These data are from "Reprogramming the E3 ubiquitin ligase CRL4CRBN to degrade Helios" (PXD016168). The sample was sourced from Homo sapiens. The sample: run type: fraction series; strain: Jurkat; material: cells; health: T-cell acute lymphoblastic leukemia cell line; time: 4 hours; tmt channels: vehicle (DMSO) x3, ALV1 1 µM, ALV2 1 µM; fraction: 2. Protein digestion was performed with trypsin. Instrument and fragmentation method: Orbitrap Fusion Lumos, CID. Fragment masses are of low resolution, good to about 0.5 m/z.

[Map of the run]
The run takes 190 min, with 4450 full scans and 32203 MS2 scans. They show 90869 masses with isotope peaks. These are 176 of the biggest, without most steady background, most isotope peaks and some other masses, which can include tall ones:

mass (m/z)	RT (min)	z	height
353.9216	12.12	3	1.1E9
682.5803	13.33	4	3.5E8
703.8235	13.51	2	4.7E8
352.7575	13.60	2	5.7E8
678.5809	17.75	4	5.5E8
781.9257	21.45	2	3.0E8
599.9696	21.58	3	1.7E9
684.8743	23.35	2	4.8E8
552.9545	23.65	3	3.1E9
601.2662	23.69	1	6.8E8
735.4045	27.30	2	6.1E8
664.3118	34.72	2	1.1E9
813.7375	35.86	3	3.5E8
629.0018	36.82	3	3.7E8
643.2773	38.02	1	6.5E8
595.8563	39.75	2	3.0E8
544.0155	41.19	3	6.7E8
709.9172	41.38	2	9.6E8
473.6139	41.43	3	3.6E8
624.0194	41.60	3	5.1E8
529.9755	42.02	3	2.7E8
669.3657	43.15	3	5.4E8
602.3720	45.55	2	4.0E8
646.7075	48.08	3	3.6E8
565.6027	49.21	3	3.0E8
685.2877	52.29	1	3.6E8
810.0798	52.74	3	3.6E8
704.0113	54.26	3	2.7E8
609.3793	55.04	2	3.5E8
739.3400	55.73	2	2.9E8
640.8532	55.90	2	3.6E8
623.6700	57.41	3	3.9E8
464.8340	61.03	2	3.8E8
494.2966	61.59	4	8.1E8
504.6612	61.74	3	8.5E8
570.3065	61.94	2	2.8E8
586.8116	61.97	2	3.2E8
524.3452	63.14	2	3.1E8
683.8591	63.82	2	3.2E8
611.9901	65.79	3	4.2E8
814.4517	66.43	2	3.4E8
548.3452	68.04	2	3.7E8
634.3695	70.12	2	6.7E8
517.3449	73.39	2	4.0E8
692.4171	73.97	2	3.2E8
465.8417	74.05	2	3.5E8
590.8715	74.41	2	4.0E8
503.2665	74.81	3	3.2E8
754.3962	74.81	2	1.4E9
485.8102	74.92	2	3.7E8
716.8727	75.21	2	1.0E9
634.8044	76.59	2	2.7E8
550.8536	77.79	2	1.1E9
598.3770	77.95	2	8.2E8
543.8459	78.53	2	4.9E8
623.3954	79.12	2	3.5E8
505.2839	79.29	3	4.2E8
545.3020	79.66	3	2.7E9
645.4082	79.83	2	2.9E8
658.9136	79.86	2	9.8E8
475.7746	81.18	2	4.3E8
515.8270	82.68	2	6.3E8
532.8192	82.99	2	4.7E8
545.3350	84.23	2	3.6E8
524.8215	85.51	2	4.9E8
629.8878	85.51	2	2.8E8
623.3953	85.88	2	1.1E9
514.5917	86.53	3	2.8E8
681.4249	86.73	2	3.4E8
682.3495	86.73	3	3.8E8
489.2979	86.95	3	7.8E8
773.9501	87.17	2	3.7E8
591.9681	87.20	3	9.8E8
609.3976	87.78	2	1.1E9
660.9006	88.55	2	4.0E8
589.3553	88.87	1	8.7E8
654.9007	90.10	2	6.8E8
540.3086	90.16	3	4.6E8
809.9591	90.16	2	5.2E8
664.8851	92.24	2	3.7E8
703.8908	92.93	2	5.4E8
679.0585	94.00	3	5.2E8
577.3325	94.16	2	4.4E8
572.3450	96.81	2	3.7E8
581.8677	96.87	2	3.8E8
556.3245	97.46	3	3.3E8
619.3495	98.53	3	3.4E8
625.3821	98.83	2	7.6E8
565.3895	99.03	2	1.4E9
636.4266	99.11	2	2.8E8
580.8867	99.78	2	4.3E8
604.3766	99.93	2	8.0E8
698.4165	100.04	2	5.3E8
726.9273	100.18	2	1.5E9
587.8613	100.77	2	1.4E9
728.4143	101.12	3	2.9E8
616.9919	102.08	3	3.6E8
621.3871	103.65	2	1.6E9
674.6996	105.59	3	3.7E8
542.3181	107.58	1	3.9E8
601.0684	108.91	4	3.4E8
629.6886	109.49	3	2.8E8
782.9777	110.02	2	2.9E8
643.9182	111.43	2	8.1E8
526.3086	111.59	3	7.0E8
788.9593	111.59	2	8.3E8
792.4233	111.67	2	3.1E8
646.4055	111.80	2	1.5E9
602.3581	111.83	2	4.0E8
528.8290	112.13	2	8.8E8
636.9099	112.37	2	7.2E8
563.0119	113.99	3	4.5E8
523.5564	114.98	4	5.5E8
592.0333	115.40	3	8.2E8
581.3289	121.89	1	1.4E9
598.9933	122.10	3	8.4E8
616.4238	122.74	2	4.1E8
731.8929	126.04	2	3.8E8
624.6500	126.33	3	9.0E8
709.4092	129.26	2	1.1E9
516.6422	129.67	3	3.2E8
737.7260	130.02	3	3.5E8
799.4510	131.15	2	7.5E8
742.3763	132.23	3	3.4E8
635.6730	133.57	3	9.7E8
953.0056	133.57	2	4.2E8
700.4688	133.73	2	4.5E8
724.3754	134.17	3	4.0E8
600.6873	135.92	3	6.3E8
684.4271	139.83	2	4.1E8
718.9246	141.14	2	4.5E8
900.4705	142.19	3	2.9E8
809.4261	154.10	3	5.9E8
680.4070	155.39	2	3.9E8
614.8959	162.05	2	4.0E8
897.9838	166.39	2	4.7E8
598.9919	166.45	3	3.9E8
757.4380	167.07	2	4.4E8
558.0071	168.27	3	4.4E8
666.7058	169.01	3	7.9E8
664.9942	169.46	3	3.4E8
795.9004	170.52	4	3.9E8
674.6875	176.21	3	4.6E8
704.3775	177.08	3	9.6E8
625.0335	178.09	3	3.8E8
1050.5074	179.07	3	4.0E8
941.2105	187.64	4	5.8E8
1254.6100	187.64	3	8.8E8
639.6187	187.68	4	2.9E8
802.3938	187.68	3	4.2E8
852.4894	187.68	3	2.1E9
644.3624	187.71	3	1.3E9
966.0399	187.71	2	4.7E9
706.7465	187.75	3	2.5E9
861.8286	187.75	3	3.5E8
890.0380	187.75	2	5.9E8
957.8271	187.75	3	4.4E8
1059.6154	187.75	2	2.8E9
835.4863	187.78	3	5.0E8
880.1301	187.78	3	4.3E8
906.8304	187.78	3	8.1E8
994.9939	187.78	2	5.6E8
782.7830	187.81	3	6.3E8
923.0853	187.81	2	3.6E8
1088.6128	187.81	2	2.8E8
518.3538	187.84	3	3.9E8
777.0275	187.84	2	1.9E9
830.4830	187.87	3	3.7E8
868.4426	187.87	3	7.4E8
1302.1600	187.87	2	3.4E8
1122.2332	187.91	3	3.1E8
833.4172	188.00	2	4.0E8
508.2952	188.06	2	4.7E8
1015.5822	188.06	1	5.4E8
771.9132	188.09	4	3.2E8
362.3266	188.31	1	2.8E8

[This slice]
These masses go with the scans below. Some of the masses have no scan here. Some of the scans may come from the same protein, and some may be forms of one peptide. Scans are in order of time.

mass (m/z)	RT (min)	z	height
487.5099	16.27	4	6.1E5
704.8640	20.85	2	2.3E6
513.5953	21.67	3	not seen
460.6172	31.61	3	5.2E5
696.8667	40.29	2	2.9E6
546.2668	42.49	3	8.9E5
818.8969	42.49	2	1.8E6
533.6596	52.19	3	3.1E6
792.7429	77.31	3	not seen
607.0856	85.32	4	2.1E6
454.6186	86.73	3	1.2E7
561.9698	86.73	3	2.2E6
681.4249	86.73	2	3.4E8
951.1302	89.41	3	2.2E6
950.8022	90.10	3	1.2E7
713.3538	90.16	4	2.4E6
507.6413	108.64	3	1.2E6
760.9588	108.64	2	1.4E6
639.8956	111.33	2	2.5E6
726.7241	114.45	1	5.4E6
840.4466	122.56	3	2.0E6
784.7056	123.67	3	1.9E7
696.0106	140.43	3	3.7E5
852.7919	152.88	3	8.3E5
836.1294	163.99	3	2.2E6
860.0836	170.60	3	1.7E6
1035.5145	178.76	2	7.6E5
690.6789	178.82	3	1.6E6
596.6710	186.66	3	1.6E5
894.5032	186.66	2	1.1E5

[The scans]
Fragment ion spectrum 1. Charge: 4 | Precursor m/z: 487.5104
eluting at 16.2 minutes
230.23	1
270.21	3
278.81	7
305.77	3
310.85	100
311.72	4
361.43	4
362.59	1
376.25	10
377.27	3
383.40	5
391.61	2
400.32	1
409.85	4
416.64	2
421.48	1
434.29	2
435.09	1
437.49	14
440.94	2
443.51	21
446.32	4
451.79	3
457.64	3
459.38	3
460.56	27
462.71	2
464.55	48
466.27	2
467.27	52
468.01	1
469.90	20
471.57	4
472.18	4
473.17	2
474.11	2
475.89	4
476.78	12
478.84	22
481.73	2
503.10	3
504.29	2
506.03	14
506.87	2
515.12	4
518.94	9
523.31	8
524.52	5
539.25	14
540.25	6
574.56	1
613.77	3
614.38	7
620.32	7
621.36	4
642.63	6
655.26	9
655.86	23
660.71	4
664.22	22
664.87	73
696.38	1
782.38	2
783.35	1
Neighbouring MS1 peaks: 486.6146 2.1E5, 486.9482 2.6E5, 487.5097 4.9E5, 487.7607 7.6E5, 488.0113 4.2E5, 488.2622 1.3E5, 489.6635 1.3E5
Possible peptides:
1) [TMT6plex]-GHDAGDHPPITPM[Oxidation]K[TMT6plex]: 0.99
From: DNA topoisomerase 3-beta-1 (TOP3B, O95985)
Peak labels:
y3^2: 310.85
b7^2: 460.56
b11^2: 664.22
b11^3: 443.51
b3: 539.25
y1: 376.25
b11-18^2: 655.26
y2: 523.31
y3: 620.32
b3+i: 540.25
y3+i: 621.36
b10^2: 613.77
y1+i: 377.27

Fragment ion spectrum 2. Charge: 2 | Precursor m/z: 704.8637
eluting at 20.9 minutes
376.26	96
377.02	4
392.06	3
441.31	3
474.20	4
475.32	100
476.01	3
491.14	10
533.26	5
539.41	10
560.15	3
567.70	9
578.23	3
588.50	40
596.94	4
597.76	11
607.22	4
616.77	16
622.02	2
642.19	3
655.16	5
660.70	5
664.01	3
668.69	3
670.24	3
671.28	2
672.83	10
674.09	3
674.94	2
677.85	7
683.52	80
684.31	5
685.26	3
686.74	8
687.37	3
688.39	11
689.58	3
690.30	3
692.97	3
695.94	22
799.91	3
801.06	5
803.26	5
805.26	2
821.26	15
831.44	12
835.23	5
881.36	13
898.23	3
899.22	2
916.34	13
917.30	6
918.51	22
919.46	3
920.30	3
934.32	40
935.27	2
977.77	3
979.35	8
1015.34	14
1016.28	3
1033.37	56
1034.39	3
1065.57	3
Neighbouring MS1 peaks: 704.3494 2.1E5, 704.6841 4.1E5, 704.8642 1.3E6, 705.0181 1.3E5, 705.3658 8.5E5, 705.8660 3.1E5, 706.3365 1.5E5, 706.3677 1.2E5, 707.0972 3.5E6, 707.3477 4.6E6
Possible peptides:
1) VDEM[Oxidation]SQDIVK[TMT6plex]: 0.99
From: Eukaryotic translation initiation factor 3 subunit H (EIF3H, O15372)
Peak labels:
y2: 475.32
y1: 376.26
b9: 1033.37
y3: 588.50
b8: 934.32
parent-18^2: 695.94
y6: 918.51
b7: 821.26
b9-18: 1015.34
b8-18: 916.34
y5: 831.44
y8^2: 597.76
b4: 491.14
y7^2: 533.26
b7-18: 803.26
b9+i: 1034.39
y7: 1065.57
b5-18: 560.15
b9-18+i: 1016.28
b5: 578.23
y6+i: 919.46
b8+i: 935.27

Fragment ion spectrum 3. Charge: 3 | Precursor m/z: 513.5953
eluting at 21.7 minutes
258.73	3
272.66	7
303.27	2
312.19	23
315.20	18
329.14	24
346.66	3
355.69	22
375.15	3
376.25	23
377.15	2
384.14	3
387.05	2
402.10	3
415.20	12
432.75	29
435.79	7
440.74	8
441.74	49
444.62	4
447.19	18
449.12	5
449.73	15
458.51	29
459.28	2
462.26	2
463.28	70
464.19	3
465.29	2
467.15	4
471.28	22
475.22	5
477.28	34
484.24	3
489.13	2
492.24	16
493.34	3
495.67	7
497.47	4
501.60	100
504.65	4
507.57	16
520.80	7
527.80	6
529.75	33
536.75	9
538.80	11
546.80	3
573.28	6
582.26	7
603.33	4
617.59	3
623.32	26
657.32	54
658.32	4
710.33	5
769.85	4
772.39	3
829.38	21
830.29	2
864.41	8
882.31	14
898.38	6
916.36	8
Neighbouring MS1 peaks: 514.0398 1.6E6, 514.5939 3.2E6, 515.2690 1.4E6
Possible peptides:
1) [TMT6plex]-GC[Carbamidomethyl]PLN[Deamidated]GSC[Carbamidomethyl]SK[TMT6plex]: 0.99
From: Zinc finger CCCH-type antiviral protein 1 (ZC3HAV1, Q7Z2W4)
Peak labels:
y2: 463.28
b4: 657.32
y6^2: 441.74
b8-18^2: 529.75
b7^2: 458.51
y6-18^2: 432.75
y3: 623.32
b4^2: 329.14
y3^2: 312.19
y1: 376.25
y4^2: 355.69
b6: 829.38
b2: 447.19
parent-18^3: 507.57
b7-18^2: 449.73
y6: 882.31
b6^2: 415.20
b8^2: 538.80
b7: 916.36
y6-18: 864.41
b9^2: 582.26
b7-18: 898.38
y4: 710.33
b4+i: 658.32
y5^2: 384.14
y8^2: 546.80
b5: 772.39
y2+i: 464.19
y1+i: 377.15
b6+i: 830.29

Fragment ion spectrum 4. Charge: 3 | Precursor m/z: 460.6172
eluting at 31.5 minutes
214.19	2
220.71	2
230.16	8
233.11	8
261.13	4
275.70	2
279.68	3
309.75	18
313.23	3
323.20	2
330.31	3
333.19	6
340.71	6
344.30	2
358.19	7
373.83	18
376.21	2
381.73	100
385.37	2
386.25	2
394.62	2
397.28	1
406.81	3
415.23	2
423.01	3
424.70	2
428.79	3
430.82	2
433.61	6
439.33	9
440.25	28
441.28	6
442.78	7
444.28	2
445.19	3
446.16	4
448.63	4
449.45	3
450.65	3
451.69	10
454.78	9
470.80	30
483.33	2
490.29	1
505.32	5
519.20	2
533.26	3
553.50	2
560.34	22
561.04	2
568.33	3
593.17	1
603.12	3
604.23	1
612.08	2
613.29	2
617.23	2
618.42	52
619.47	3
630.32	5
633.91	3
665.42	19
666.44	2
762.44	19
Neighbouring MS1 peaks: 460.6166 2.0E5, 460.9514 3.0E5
Possible peptides:
1) LFK[TMT6plex]PPQPPAR: 0.99
From: Eukaryotic translation initiation factor 3 subunit H (EIF3H, O15372)
Peak labels:
y7^2: 381.73
b3: 618.42
b6^2: 470.80
y4: 440.25
y8^2: 560.34
y7: 762.44
y6: 665.42
b3^2: 309.75
parent-18^3: 454.78
a2: 233.11
y4+i: 441.28
y6^2: 333.19
b2: 261.13
b5^2: 406.81
b3+i: 619.47
y5: 568.33
y9^2: 633.91
y6+i: 666.44

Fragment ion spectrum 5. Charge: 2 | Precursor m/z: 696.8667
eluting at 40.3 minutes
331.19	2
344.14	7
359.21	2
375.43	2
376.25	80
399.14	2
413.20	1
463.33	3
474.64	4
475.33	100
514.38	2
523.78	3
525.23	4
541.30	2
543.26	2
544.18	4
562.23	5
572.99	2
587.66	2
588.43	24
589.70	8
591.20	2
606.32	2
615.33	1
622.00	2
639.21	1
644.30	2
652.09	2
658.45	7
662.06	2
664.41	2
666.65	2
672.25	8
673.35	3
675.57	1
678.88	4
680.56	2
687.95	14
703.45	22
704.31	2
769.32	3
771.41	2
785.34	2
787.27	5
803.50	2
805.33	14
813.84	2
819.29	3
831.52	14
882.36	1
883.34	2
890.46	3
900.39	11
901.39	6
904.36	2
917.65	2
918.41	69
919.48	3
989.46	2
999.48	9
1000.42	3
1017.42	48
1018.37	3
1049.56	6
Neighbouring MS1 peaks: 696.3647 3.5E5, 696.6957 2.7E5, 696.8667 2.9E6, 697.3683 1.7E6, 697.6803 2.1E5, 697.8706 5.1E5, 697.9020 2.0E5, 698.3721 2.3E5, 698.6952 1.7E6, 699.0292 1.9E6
Against scan 2, this peptide measures about 15.99 Da lighter. Recurring here: that scan's y1, y2, y3 and y5. Moved by the same mass: that scan's b5 to 562.23, b7 to 805.33, b9 to 1017.42, y7 to 1049.56.
Possible peptides:
1) VDEMSQDIVK[TMT6plex]: 0.99
From: Eukaryotic translation initiation factor 3 subunit H (EIF3H, O15372)
Peak labels:
y2: 475.33
y1: 376.25
b8 or y6: 918.41
b9: 1017.42
y3: 588.43
y4: 703.45
parent-18^2: 687.95
y5: 831.52
b7: 805.33
b8-18: 900.39
b9-18: 999.48
b6-18: 672.25
b3: 344.14
y7: 1049.56
b5: 562.23
b7-18: 787.27
b5-18: 544.18
b9+i: 1018.37
y4+i: 704.31

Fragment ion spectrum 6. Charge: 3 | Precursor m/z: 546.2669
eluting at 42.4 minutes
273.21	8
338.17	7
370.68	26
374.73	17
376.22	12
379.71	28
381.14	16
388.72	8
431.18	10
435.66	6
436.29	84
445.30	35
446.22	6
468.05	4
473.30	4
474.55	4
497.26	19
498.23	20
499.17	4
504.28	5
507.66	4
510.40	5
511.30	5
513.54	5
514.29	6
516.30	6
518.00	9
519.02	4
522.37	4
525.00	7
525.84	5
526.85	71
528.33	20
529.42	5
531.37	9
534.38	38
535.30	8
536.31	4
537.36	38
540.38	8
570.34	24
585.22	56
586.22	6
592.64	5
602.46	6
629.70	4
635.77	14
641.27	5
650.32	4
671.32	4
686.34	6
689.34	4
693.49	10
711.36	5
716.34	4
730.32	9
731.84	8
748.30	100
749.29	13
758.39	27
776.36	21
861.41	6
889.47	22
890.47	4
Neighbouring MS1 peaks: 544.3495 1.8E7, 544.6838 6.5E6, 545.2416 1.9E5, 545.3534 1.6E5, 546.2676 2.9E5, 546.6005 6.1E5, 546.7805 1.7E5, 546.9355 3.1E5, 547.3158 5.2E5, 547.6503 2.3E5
Possible peptides:
1) [TMT6plex]-TAAESSLYSC[Carbamidomethyl]YR: 0.99
From: Ganglioside-induced differentiation-associated protein 2 (GDAP2, Q9NXN4)
Peak labels:
y5: 748.30
b7-18^2: 436.29
b8^2: 526.85
y4: 585.22
a3 or b7^2: 445.30
b6-18^2: 379.71
b6-18: 758.39
b9^2: 570.34
b7: 889.47
b6: 776.36
y3: 498.23
y5^2: 374.73
y5+i: 749.29
y6^2: 431.18
b8-18^2 or y8^2: 518.00
y5-18: 730.32
b6^2: 388.72
b11^2: 731.84
y2: 338.17
y6: 861.41
y4+i: 586.22
b4: 602.46
b3: 473.30
b5-18: 671.32
b5: 689.34
y3+i: 499.17
b7+i: 890.47
b10^2: 650.32

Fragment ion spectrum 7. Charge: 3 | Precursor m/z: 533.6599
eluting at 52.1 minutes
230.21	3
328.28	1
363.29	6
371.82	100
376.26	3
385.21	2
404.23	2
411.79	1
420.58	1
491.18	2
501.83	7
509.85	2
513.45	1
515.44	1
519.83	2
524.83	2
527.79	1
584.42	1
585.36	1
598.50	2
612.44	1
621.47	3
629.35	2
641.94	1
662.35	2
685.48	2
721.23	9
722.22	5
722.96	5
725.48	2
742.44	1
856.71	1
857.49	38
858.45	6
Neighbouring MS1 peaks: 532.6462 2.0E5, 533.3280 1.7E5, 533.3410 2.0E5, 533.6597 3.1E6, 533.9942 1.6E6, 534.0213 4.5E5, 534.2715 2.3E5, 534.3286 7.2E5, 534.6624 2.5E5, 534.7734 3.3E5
Possible peptides:
1) [TMT6plex]-SSPQLDPLRK[TMT6plex]: 0.99
From: Protein LSM14 homolog A (LSM14A, Q8ND56)
Peak labels:
b5^2: 371.82
b6 or y5: 857.49
b4: 629.35

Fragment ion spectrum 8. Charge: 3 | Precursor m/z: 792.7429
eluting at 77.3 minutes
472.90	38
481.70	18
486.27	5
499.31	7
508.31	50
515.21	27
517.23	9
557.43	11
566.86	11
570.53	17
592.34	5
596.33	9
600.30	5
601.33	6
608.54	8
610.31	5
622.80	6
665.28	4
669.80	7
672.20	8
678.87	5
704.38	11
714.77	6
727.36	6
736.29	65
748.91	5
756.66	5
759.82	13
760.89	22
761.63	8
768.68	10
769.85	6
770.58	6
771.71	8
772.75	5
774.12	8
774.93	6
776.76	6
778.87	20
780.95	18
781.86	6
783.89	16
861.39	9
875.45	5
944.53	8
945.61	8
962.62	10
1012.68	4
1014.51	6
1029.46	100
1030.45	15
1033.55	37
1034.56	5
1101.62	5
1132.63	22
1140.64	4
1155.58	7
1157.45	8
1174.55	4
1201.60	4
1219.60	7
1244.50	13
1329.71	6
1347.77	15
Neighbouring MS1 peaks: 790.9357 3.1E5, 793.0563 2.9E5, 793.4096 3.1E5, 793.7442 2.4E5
Possible peptides:
1) [TMT6plex]-LTIFGNSAVSQPASSSNHSSR: 0.99
From: E3 ubiquitin-protein ligase NEDD4 (NEDD4, P46934)
Peak labels:
y10: 1029.46
b8: 1033.55
y10^2: 515.21
b9: 1132.63
b11: 1347.77
y10+i: 1030.45
y12: 1244.50
b9^2: 566.86
b3: 557.43
b4: 704.38
b7: 962.62
y8: 861.39
y11: 1157.45
b7-18: 944.53
b10: 1219.60
y12^2: 622.80
b18^2: 1014.51
b11-18: 1329.71
b6: 875.45
b20^2: 1101.62
y4: 486.27
b10^2: 610.31
b8+i: 1034.56
y5: 600.30

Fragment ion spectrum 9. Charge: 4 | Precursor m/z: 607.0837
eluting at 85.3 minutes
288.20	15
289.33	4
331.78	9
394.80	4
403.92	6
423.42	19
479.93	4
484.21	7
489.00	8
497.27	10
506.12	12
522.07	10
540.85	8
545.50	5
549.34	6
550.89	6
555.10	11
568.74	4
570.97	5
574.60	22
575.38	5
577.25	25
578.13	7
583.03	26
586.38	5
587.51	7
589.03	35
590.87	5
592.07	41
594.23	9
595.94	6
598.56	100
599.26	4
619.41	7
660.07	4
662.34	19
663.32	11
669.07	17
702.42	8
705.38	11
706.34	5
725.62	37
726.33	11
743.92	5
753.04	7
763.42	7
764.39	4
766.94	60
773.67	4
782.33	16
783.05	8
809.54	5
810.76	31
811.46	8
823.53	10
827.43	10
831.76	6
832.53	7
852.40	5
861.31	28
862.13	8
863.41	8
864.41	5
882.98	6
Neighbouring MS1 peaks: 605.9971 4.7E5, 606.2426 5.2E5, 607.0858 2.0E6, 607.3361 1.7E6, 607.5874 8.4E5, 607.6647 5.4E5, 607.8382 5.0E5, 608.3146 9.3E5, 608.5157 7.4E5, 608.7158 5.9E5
Possible peptides:
1) [TMT6plex]-EFAQTGIIVHTHVTPYQVR: 0.98
From: Mitochondrial protein C2orf69 (C2orf69, Q8N8R5)
Peak labels:
y12^2: 725.62
b14^3: 589.03
y14^2: 810.76
y15^2: 861.31
b3: 577.25
y15^3: 574.60
y5: 662.34
y11^2: 669.07
b12^2 or y13^2: 782.33
b2: 506.12
b13^3: 555.10
b4: 705.38
b12^3 or y13^3: 522.07
y5^2: 331.78
b6: 863.41
y6: 763.42
y10^2: 619.41
b3+i: 578.13
y9^2: 550.89
b6+i: 864.41
b4+i: 706.34
y6+i: 764.39

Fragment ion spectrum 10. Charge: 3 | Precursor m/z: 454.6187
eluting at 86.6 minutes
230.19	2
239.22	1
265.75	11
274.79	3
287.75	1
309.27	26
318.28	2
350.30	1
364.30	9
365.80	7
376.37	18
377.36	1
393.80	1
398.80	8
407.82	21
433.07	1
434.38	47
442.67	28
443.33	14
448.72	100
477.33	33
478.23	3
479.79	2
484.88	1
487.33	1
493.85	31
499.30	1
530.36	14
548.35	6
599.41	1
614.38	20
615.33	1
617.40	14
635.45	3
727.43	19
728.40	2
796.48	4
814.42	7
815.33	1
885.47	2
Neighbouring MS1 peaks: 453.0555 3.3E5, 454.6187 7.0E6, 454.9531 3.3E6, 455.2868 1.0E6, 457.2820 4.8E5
Possible peptides:
1) [TMT6plex]-LGVDISATK[TMT6plex]: 0.99
From: Phenylalanine--tRNA ligase beta subunit (FARSB, Q9NSD9)
Peak labels:
parent-18^3: 448.72
b7-18^2: 434.38
y2: 477.33
b8^2: 493.85
y4-18^2: 309.27
b6^2: 407.82
b4: 614.38
b5: 727.43
y1: 376.37
y3-18: 530.36
y4-18: 617.40
b7^2: 443.33
b5^2: 364.30
b6-18^2: 398.80
y5-18^2: 365.80
b6: 814.42
y3: 548.35
b6-18: 796.48
y2+i: 478.23
y4: 635.45
y3^2: 274.79
y4^2: 318.28
b5+i: 728.40
b4+i: 615.33
y1+i: 377.36
b6+i: 815.33

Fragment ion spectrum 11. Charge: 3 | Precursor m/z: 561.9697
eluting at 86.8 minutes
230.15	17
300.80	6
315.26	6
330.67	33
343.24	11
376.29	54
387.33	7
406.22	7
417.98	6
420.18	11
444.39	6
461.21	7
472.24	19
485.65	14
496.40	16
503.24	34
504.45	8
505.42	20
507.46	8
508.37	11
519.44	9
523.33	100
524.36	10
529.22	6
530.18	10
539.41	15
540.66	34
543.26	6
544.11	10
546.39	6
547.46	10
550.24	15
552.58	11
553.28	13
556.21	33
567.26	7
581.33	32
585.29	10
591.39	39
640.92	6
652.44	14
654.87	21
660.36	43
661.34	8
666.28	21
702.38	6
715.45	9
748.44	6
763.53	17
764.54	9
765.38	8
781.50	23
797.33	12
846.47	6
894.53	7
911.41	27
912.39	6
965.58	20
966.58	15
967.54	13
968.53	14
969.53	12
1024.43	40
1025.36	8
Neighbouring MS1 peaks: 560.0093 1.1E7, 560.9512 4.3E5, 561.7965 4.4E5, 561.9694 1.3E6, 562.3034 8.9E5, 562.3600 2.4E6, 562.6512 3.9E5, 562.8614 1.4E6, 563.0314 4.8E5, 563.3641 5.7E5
Possible peptides:
1) [TMT6plex]-SADYMNLHFK[TMT6plex]: 0.99
From: Protein unc-13 homolog B (UNC13B, O14795) (or a close relative)
Peak labels:
y2: 523.33
y1: 376.29
y3: 660.36
b7: 1024.43
y7^2: 591.39
b3: 503.24
y3^2: 330.67
parent-18^3: 556.21
b8^2: 581.33
b6: 911.41
b9^2: 654.87
b4: 666.28
b5: 797.33
y2+i: 524.36
b7+i: 1025.36
y3+i: 661.34
y4^2: 387.33
y5^2: 444.39
b6+i: 912.39

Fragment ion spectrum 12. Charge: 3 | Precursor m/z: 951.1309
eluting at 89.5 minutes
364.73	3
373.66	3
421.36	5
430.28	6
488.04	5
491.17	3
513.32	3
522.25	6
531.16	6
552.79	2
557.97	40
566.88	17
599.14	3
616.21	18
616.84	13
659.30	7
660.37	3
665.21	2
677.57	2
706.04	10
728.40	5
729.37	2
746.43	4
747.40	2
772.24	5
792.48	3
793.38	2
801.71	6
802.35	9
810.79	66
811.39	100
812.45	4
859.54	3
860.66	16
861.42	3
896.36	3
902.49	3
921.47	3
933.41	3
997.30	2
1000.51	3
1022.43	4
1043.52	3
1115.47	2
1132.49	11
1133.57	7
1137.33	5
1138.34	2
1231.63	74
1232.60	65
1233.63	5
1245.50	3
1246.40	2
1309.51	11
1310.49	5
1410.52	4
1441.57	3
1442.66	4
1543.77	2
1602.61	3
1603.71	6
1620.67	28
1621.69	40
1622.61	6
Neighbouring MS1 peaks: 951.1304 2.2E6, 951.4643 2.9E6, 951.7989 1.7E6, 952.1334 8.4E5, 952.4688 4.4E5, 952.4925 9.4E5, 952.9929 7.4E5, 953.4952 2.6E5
Possible peptides:
1) [TMT6plex]-TEAQSLDSAVPLTN[Deamidated]GDTEDDADK[TMT6plex]: 0.90
From: Ankyrin repeat domain-containing protein 10 (ANKRD10, Q9NXR5)
Peak labels:
b10: 1231.63
y13^2: 810.79
b10+i: 1232.60
y13: 1620.67
b10^2: 616.21
b9^2: 566.88
y14^2: 860.66
b9: 1132.49
y10: 1309.51
y11^2: 706.04
y13-17^2 or y13-18^2: 802.35
b9+i: 1133.57
y13-17: 1603.71
b3: 531.16
y10+i: 1310.49
b5-18: 728.40
b5: 746.43
y11: 1410.52
y7: 1022.43
b12: 1441.57
b6: 859.54
y5: 792.48
y6: 921.47
b3-18: 513.32
y2: 491.17
b8-18: 1043.52
b9-17: 1115.47
b5+i: 747.40

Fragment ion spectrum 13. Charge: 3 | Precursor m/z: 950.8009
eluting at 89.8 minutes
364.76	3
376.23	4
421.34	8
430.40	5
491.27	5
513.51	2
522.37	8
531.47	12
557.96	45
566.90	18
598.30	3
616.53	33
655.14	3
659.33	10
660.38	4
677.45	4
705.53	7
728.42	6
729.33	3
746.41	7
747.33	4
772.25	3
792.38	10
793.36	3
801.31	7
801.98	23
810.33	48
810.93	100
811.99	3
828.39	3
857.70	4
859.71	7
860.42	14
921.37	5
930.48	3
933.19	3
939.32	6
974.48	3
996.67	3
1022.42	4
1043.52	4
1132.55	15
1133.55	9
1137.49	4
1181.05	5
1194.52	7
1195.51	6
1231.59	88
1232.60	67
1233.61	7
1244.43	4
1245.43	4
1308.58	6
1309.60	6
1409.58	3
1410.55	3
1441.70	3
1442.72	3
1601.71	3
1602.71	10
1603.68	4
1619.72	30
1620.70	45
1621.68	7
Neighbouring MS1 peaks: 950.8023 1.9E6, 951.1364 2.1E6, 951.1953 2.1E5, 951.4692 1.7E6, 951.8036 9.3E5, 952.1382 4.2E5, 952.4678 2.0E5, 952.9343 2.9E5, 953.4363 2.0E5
Relative to scan 12, the neutral mass is about 0.99 Da lighter. The peaks in common include scan 12's b10, b10^2, b12, y2, y5, y6, y7 and y13^2.
Possible peptides:
1) [TMT6plex]-TEAQSLDSAVPLTNGDTEDDADK[TMT6plex]: 0.99
From: Ankyrin repeat domain-containing protein 10 (ANKRD10, Q9NXR5)
Peak labels:
b10: 1231.59
b10+i: 1232.60
y13^2: 810.33
b10^2: 616.53
y13: 1619.72
b9^2: 566.90
b9: 1132.55
b8^2 or b3: 531.47
b4: 659.33
y5: 792.38
y13-17: 1602.71
b9+i: 1133.55
b6-18^2: 421.34
b5: 746.41
y9: 1194.52
y11^2: 705.53
y9+i: 1195.51
y10: 1308.58
b5-18: 728.42
y6: 921.37
y2: 491.27
y7: 1022.42
y13-17+i: 1603.68
y1: 376.23
y4: 677.45
b8-18: 1043.52
b5+i: 747.33
y8: 1137.49
y11+i: 1410.55
y5+i: 793.36
b7: 974.48
y11: 1409.58
y13-18: 1601.71
b12+i: 1442.72
b12: 1441.70
y17^2: 996.67

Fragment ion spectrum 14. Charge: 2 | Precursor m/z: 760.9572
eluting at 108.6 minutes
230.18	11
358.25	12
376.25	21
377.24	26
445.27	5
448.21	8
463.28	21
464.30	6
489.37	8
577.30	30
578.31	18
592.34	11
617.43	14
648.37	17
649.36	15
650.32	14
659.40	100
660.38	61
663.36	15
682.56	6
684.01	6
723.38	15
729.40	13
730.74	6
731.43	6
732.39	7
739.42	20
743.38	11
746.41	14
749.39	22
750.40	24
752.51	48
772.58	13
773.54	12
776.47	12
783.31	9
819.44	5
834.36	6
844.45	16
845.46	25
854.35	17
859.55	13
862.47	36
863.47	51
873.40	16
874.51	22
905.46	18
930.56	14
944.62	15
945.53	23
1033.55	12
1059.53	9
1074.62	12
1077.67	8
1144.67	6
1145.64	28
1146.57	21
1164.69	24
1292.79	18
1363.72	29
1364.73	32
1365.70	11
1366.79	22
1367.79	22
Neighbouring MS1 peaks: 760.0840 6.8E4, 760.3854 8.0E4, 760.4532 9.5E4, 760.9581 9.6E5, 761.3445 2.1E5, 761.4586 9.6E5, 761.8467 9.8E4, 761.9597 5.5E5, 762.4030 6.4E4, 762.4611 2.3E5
Possible peptides:
1) [TMT6plex]-FAEATLPVSK[TMT6plex]: 0.99
From: Nuclear protein MDM1 (MDM1, Q8TC05)
Peak labels:
y4: 659.40
b6: 862.47
b3: 577.30
b9: 1145.64
b1: 377.24
b5: 749.39
b9+i: 1146.57
y1: 376.25
y2: 463.28
b4: 648.37
y6: 873.40
b6-18: 844.45
y7: 944.62
y5: 772.58
y1-18: 358.25
b2: 448.21
b5-17: 732.39
b5-18: 731.43
y2+i: 464.30
y9: 1144.67
a6: 834.36
y2-18: 445.27

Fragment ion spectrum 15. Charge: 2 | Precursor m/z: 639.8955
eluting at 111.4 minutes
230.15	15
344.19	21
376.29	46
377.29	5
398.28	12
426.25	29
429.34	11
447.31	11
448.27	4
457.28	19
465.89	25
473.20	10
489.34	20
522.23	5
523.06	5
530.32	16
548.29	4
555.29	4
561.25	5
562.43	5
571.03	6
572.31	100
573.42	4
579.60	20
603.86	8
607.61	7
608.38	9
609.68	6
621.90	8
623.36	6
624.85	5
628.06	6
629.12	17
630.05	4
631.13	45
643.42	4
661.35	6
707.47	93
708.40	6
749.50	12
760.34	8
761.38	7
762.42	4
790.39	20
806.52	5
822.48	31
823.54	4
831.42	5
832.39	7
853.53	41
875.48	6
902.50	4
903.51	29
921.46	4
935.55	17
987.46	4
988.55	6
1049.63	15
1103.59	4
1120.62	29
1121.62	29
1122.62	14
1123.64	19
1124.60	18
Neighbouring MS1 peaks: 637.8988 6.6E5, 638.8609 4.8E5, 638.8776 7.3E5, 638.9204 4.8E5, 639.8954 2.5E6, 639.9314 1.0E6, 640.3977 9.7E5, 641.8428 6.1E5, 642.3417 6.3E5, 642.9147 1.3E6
Possible peptides:
1) [TMT6plex]-NIDAFIK[TMT6plex]: 0.80
2) [TMT6plex]-NLDAFIK[TMT6plex]: 0.15
From: Mitochondrial protein C2orf69 (C2orf69, Q8N8R5) (or a close relative)
Peak labels for the first candidate:
b3: 572.31
y4: 707.47
y1: 376.29
parent-18^2: 631.13
y5: 822.48
b6: 903.51
b1: 344.19
b5: 790.39
y2: 489.34
b2: 457.28
y6: 935.55
a2: 429.34
a6: 875.48
y4+i: 708.40
y1+i: 377.29
y5+i: 823.54
b4: 643.42
b3+i: 573.42
b3-17: 555.29

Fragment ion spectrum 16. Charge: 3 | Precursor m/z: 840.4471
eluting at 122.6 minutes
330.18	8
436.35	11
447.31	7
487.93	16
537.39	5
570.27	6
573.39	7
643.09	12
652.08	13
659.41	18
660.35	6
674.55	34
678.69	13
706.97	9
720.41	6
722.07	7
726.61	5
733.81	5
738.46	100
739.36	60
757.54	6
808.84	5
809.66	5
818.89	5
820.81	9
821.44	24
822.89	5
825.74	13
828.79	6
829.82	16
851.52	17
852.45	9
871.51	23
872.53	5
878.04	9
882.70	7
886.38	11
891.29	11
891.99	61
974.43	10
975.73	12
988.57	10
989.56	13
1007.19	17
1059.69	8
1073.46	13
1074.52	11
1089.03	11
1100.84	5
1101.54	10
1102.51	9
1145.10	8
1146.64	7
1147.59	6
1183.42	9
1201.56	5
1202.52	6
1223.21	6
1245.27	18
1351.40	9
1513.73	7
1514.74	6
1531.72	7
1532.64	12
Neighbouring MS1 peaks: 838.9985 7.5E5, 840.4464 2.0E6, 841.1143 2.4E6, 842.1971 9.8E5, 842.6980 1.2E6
Possible peptides:
1) [TMT6plex]-SPTMEQAVQTASAHLPAPAAVGR: 0.99
From: Protein LSM14 homolog A (LSM14A, Q8ND56)
Peak labels:
y8: 738.46
y8+i: 739.36
y9: 851.52
b7^2: 487.93
b8: 1073.46
b17^2: 975.73
b8+i: 1074.52
b15^2: 891.29
b6-17: 886.38
b7: 974.43
y10: 988.57
y9+i: 852.45
y11 or b19^2: 1059.69
y12: 1146.64
b12-18^2: 722.07
b13-18: 1513.73
b13: 1531.72
y8-18: 720.41
y6: 570.27
y12+i: 1147.59
b9: 1201.56
y17^2: 808.84

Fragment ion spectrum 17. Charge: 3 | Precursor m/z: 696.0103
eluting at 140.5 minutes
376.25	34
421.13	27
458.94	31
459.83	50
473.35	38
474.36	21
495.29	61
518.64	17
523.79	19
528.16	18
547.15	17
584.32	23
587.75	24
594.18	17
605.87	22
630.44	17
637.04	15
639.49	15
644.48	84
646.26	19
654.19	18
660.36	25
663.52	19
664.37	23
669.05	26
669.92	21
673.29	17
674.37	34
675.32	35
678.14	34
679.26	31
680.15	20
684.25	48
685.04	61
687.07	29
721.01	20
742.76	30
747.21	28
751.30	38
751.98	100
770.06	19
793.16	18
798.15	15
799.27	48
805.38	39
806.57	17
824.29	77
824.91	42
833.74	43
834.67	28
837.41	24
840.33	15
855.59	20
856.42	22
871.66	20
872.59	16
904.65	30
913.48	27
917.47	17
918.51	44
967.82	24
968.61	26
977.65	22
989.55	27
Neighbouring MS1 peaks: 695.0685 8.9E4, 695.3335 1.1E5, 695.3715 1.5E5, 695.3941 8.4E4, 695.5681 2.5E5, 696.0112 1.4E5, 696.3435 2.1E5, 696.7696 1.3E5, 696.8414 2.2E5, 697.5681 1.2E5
Possible peptides:
1) [TMT6plex]-M[Oxidation]DSLLIAGQINTYC[Carbamidomethyl]QN: 0.90
From: Eukaryotic translation initiation factor 3 subunit H (EIF3H, O15372)
Peak labels:
b12^2: 751.98
b10^2: 644.48
y5: 685.04
y6: 799.27
b6: 918.51
b13^2: 833.74
b5: 805.38
b14-18^2: 904.65
y3: 421.13
b7: 989.55
b14^2: 913.48
b9^2: 587.75
y4: 584.32
b15^2: 977.65
b8^2: 523.79
b5+i: 806.57

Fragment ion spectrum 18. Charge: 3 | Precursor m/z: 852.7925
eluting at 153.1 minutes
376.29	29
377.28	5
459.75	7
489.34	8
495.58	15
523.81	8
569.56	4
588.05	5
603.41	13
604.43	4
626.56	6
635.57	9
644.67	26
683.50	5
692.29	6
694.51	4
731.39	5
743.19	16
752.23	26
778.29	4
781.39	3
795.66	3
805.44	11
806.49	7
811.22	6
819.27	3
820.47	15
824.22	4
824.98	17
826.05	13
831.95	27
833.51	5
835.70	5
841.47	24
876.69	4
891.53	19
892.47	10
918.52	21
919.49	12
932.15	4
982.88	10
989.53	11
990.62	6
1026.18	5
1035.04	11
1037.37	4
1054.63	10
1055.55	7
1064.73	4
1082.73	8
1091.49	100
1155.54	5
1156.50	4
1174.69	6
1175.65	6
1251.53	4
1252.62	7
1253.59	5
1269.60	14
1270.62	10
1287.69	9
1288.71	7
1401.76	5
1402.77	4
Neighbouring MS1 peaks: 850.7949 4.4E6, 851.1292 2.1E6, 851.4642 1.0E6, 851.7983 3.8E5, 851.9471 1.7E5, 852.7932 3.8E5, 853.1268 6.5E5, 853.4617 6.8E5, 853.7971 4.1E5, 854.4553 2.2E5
Against scan 17, the neutral mass is about 470.35 Da heavier. Recurring here: scan 17's b5, b6, b9^2, b10^2, b12^2 and b13^2. Moved by the same mass: scan 17's y3 to 891.53 (y5 here), y4 to 1054.63 (y6 here), y5 to 1155.54 (y7 here), y6 to 1269.60 (y8 here).
Possible peptides:
1) [TMT6plex]-M[Oxidation]DSLLIAGQINTYC[Carbamidomethyl]QNIK[TMT6plex]: 0.99
From: Eukaryotic translation initiation factor 3 subunit H (EIF3H, O15372)
Peak labels:
b17^2: 1091.49
y1: 376.29
b10^2: 644.67
b12^2: 752.23
b6: 918.52
y5: 891.53
b12-18^2: 743.19
y8: 1269.60
y3: 603.41
b6+i: 919.49
b5: 805.44
b7 or y15^2: 989.53
y8+i: 1270.62
y5+i: 892.47
y6: 1054.63
b10: 1287.69
y8^2 or b10-18^2: 635.57
y2: 489.34
y8-17: 1252.62
b10+i: 1288.71
y6+i: 1055.55
b9: 1174.69
y7: 1155.54
y8-17+i: 1253.59
y4: 731.39
b9^2: 588.05
b11: 1401.76
b13^2: 833.51
y3+i: 604.43
b11+i: 1402.77
y7+i: 1156.50
y13^2: 876.69

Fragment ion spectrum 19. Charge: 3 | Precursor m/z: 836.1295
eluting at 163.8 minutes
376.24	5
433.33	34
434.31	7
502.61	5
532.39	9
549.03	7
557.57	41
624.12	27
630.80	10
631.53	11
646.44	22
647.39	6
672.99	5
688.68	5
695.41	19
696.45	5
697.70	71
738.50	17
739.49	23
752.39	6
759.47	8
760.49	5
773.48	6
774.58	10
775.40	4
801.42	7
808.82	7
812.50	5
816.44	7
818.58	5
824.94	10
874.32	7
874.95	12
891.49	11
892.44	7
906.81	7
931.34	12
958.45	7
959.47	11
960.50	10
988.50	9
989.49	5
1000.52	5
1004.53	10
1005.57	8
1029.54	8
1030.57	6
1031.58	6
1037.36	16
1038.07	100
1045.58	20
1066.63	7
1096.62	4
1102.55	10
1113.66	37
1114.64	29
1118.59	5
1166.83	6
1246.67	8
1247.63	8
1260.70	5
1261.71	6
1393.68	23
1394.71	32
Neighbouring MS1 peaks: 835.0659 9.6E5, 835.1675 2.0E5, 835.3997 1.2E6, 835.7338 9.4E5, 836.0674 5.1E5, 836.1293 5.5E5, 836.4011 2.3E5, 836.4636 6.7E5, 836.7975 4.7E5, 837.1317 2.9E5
Possible peptides:
1) [TMT6plex]-NSYTPVLNQFPQELNVGK[TMT6plex]: 0.99
From: Protein unc-13 homolog B (UNC13B, O14795)
Peak labels:
b10^2: 697.70
y8^2: 557.57
y8: 1113.66
y2: 433.33
y8+i: 1114.64
b9^2: 624.12
b10: 1393.68
y4: 646.44
b4: 695.41
b13^2: 874.95
b14^2: 931.34
b6: 891.49
y9^2: 630.80
b7: 1004.53
y3: 532.39
b15^2: 988.50
b9: 1246.67
b9+i: 1247.63
y5: 759.47
y2+i: 434.31
b6+i: 892.44
y14^2: 906.81
y4+i: 647.39
y1: 376.24
y9: 1260.70
b4+i: 696.45
y5+i: 760.49
b8: 1118.59
y8-17: 1096.62

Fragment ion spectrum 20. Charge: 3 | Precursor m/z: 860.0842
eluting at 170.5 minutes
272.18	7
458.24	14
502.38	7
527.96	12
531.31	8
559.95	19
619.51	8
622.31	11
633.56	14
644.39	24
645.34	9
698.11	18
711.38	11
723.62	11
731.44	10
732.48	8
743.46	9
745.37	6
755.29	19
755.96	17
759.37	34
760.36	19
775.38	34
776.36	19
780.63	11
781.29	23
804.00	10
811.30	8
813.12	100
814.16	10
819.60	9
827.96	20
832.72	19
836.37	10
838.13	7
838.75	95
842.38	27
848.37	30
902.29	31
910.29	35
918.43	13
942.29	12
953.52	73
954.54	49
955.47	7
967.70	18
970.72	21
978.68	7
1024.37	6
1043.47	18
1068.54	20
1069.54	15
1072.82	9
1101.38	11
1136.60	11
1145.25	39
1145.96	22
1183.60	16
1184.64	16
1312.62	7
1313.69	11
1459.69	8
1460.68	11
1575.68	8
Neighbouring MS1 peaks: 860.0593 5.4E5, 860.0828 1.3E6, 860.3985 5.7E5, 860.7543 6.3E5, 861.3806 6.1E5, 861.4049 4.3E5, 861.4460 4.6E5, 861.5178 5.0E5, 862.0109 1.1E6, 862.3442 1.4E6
Possible peptides: unknown

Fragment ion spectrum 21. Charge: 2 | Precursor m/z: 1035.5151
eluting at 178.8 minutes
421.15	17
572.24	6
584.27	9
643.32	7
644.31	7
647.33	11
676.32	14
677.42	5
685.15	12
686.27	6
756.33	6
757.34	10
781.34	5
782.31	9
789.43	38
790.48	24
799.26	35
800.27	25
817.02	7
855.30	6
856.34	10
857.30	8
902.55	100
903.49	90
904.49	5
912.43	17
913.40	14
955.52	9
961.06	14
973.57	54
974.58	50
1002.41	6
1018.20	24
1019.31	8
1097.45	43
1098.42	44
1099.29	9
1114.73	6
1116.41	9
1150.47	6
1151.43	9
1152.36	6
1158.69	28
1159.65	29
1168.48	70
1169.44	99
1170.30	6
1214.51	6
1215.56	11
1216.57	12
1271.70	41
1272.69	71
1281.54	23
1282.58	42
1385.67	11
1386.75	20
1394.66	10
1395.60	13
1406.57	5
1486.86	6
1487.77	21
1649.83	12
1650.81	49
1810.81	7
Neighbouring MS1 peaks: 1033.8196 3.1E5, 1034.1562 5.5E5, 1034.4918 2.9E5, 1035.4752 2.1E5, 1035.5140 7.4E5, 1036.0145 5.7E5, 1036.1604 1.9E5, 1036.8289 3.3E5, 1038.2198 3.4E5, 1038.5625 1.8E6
Compared with scan 17, this peptide measures about 15.99 Da lighter. The peaks in common include that scan's y3, y4, y5 and y6. Shifted by that mass: that scan's b5 to 789.43, b6 to 902.55, b7 to 973.57.
Possible peptides:
1) [TMT6plex]-MDSLLIAGQINTYC[Carbamidomethyl]QN: 0.99
From: Eukaryotic translation initiation factor 3 subunit H (EIF3H, O15372)
Peak labels:
b6: 902.55
y10: 1168.48
b7: 973.57
y9: 1097.45
b10: 1271.70
b5: 789.43
y6: 799.26
b9: 1158.69
b5+i: 790.48
y11: 1281.54
y7: 912.43
y3: 421.15
b4: 676.32
b13: 1649.83
y5: 685.15
b11: 1385.67
y12: 1394.66
y10-17: 1151.43
y4: 584.27
b7-18: 955.52
y6-17: 782.31
y5+i: 686.27
y10-17+i: 1152.36
b12: 1486.86
y10-18: 1150.47
y6-18: 781.34
b4+i: 677.42

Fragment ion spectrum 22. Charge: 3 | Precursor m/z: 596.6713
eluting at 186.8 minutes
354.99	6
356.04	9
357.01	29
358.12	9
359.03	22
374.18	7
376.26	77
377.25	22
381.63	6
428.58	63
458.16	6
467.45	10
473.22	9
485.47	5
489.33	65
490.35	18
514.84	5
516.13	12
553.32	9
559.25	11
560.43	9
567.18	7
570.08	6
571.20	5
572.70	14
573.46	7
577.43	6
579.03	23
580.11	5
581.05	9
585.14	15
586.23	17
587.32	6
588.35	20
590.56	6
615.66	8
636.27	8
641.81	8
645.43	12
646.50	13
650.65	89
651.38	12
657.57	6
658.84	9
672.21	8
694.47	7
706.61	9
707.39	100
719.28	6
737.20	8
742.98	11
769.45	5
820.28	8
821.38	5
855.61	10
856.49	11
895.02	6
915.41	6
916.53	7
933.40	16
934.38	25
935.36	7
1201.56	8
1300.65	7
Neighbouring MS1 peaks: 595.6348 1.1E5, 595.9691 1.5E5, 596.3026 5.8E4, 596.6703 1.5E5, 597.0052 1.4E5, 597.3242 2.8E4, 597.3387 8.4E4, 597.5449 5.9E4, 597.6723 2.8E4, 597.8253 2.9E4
Possible peptides:
1) C[Carbamidomethyl]DAVLC[Carbamidomethyl]TLPLGVLK[TMT6plex]: 0.99
From: Lysine-specific histone demethylase 1A (KDM1A, O60341)
Peak labels:
b12^2: 650.65
y1: 376.26
y2: 489.33
y6^2: 428.58
y1+i: 377.25
y3: 588.35
y2+i: 490.35
b8: 933.40
b10^2: 572.70
y4: 645.43
b9^2: 516.13
b5: 559.25
y6: 855.61
b8^2: 467.45
b7: 820.28
y9^2: 615.66
b6: 719.28
b8-18^2: 458.16
b8-18: 915.41
b7+i: 821.38

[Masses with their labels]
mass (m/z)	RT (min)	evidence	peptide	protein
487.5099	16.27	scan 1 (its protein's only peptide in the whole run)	[TMT6plex]-GHDAGDHPPITPM[Oxidation]K[TMT6plex]	TOP3B (rests on one peptide)
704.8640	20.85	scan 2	VDEM[Oxidation]SQDIVK[TMT6plex]	EIF3H
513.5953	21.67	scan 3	[TMT6plex]-GC[Carbamidomethyl]PLN[Deamidated]GSC[Carbamidomethyl]SK[TMT6plex]	ZC3HAV1
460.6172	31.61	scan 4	LFK[TMT6plex]PPQPPAR	EIF3H
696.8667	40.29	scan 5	VDEMSQDIVK[TMT6plex]	EIF3H
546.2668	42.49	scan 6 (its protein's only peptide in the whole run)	[TMT6plex]-TAAESSLYSC[Carbamidomethyl]YR	GDAP2 (rests on one peptide)
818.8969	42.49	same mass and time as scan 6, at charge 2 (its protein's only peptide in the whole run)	[TMT6plex]-TAAESSLYSC[Carbamidomethyl]YR	GDAP2 (rests on one peptide)
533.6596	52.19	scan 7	[TMT6plex]-SSPQLDPLRK[TMT6plex]	LSM14A
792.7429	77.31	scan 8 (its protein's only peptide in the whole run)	[TMT6plex]-LTIFGNSAVSQPASSSNHSSR	NEDD4 (rests on one peptide)
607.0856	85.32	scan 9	[TMT6plex]-EFAQTGIIVHTHVTPYQVR	C2orf69
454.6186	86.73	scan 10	[TMT6plex]-LGVDISATK[TMT6plex]	FARSB
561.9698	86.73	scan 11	[TMT6plex]-SADYMNLHFK[TMT6plex]	UNC13B (or a close relative)
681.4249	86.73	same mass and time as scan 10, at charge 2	[TMT6plex]-LGVDISATK[TMT6plex]	FARSB
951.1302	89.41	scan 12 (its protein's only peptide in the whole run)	[TMT6plex]-TEAQSLDSAVPLTN[Deamidated]GDTEDDADK[TMT6plex]	ANKRD10 (rests on one peptide)
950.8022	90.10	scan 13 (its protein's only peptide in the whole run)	[TMT6plex]-TEAQSLDSAVPLTNGDTEDDADK[TMT6plex]	ANKRD10 (rests on one peptide)
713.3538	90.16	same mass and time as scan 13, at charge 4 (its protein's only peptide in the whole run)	[TMT6plex]-TEAQSLDSAVPLTNGDTEDDADK[TMT6plex]	ANKRD10 (rests on one peptide)
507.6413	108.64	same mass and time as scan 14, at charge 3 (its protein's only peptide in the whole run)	[TMT6plex]-FAEATLPVSK[TMT6plex]	MDM1 (rests on one peptide)
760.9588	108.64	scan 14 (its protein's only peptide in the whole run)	[TMT6plex]-FAEATLPVSK[TMT6plex]	MDM1 (rests on one peptide)
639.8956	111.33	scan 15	[TMT6plex]-NIDAFIK[TMT6plex] (I or L uncertain)	C2orf69 (or a close relative)
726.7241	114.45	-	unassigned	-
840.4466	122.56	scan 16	[TMT6plex]-SPTMEQAVQTASAHLPAPAAVGR	LSM14A
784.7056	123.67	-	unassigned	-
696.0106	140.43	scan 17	[TMT6plex]-M[Oxidation]DSLLIAGQINTYC[Carbamidomethyl]QN	EIF3H
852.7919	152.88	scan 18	[TMT6plex]-M[Oxidation]DSLLIAGQINTYC[Carbamidomethyl]QNIK[TMT6plex]	EIF3H
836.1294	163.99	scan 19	[TMT6plex]-NSYTPVLNQFPQELNVGK[TMT6plex]	UNC13B
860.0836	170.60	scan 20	unassigned	-
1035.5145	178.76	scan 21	[TMT6plex]-MDSLLIAGQINTYC[Carbamidomethyl]QN	EIF3H
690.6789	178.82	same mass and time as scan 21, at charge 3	[TMT6plex]-MDSLLIAGQINTYC[Carbamidomethyl]QN	EIF3H
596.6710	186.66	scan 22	C[Carbamidomethyl]DAVLC[Carbamidomethyl]TLPLGVLK[TMT6plex]	KDM1A
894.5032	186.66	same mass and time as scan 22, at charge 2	C[Carbamidomethyl]DAVLC[Carbamidomethyl]TLPLGVLK[TMT6plex]	KDM1A

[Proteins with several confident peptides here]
- Scans 2, 4, 5, 17, 18 and 21: 4 peptides of Eukaryotic translation initiation factor 3 subunit H (EIF3H, O15372). These scans cover residues 250-259 and 304-331 of its 352 residues.
- Scans 7 and 16: 2 peptides of Protein LSM14 homolog A (LSM14A, Q8ND56). These scans cover residues 182-214 of its 463 residues.
- Scans 9 and 15: 2 peptides of Mitochondrial protein C2orf69 (C2orf69, Q8N8R5). These scans cover residues 285-291 and 319-337 of its 385 residues. 1 of the peptides could also come from a close relative.
- Scans 11 and 19: 2 peptides of Protein unc-13 homolog B (UNC13B, O14795). These scans cover residues 984-1001 and 1030-1039 of its 1591 residues. 1 of the peptides could also come from a close relative.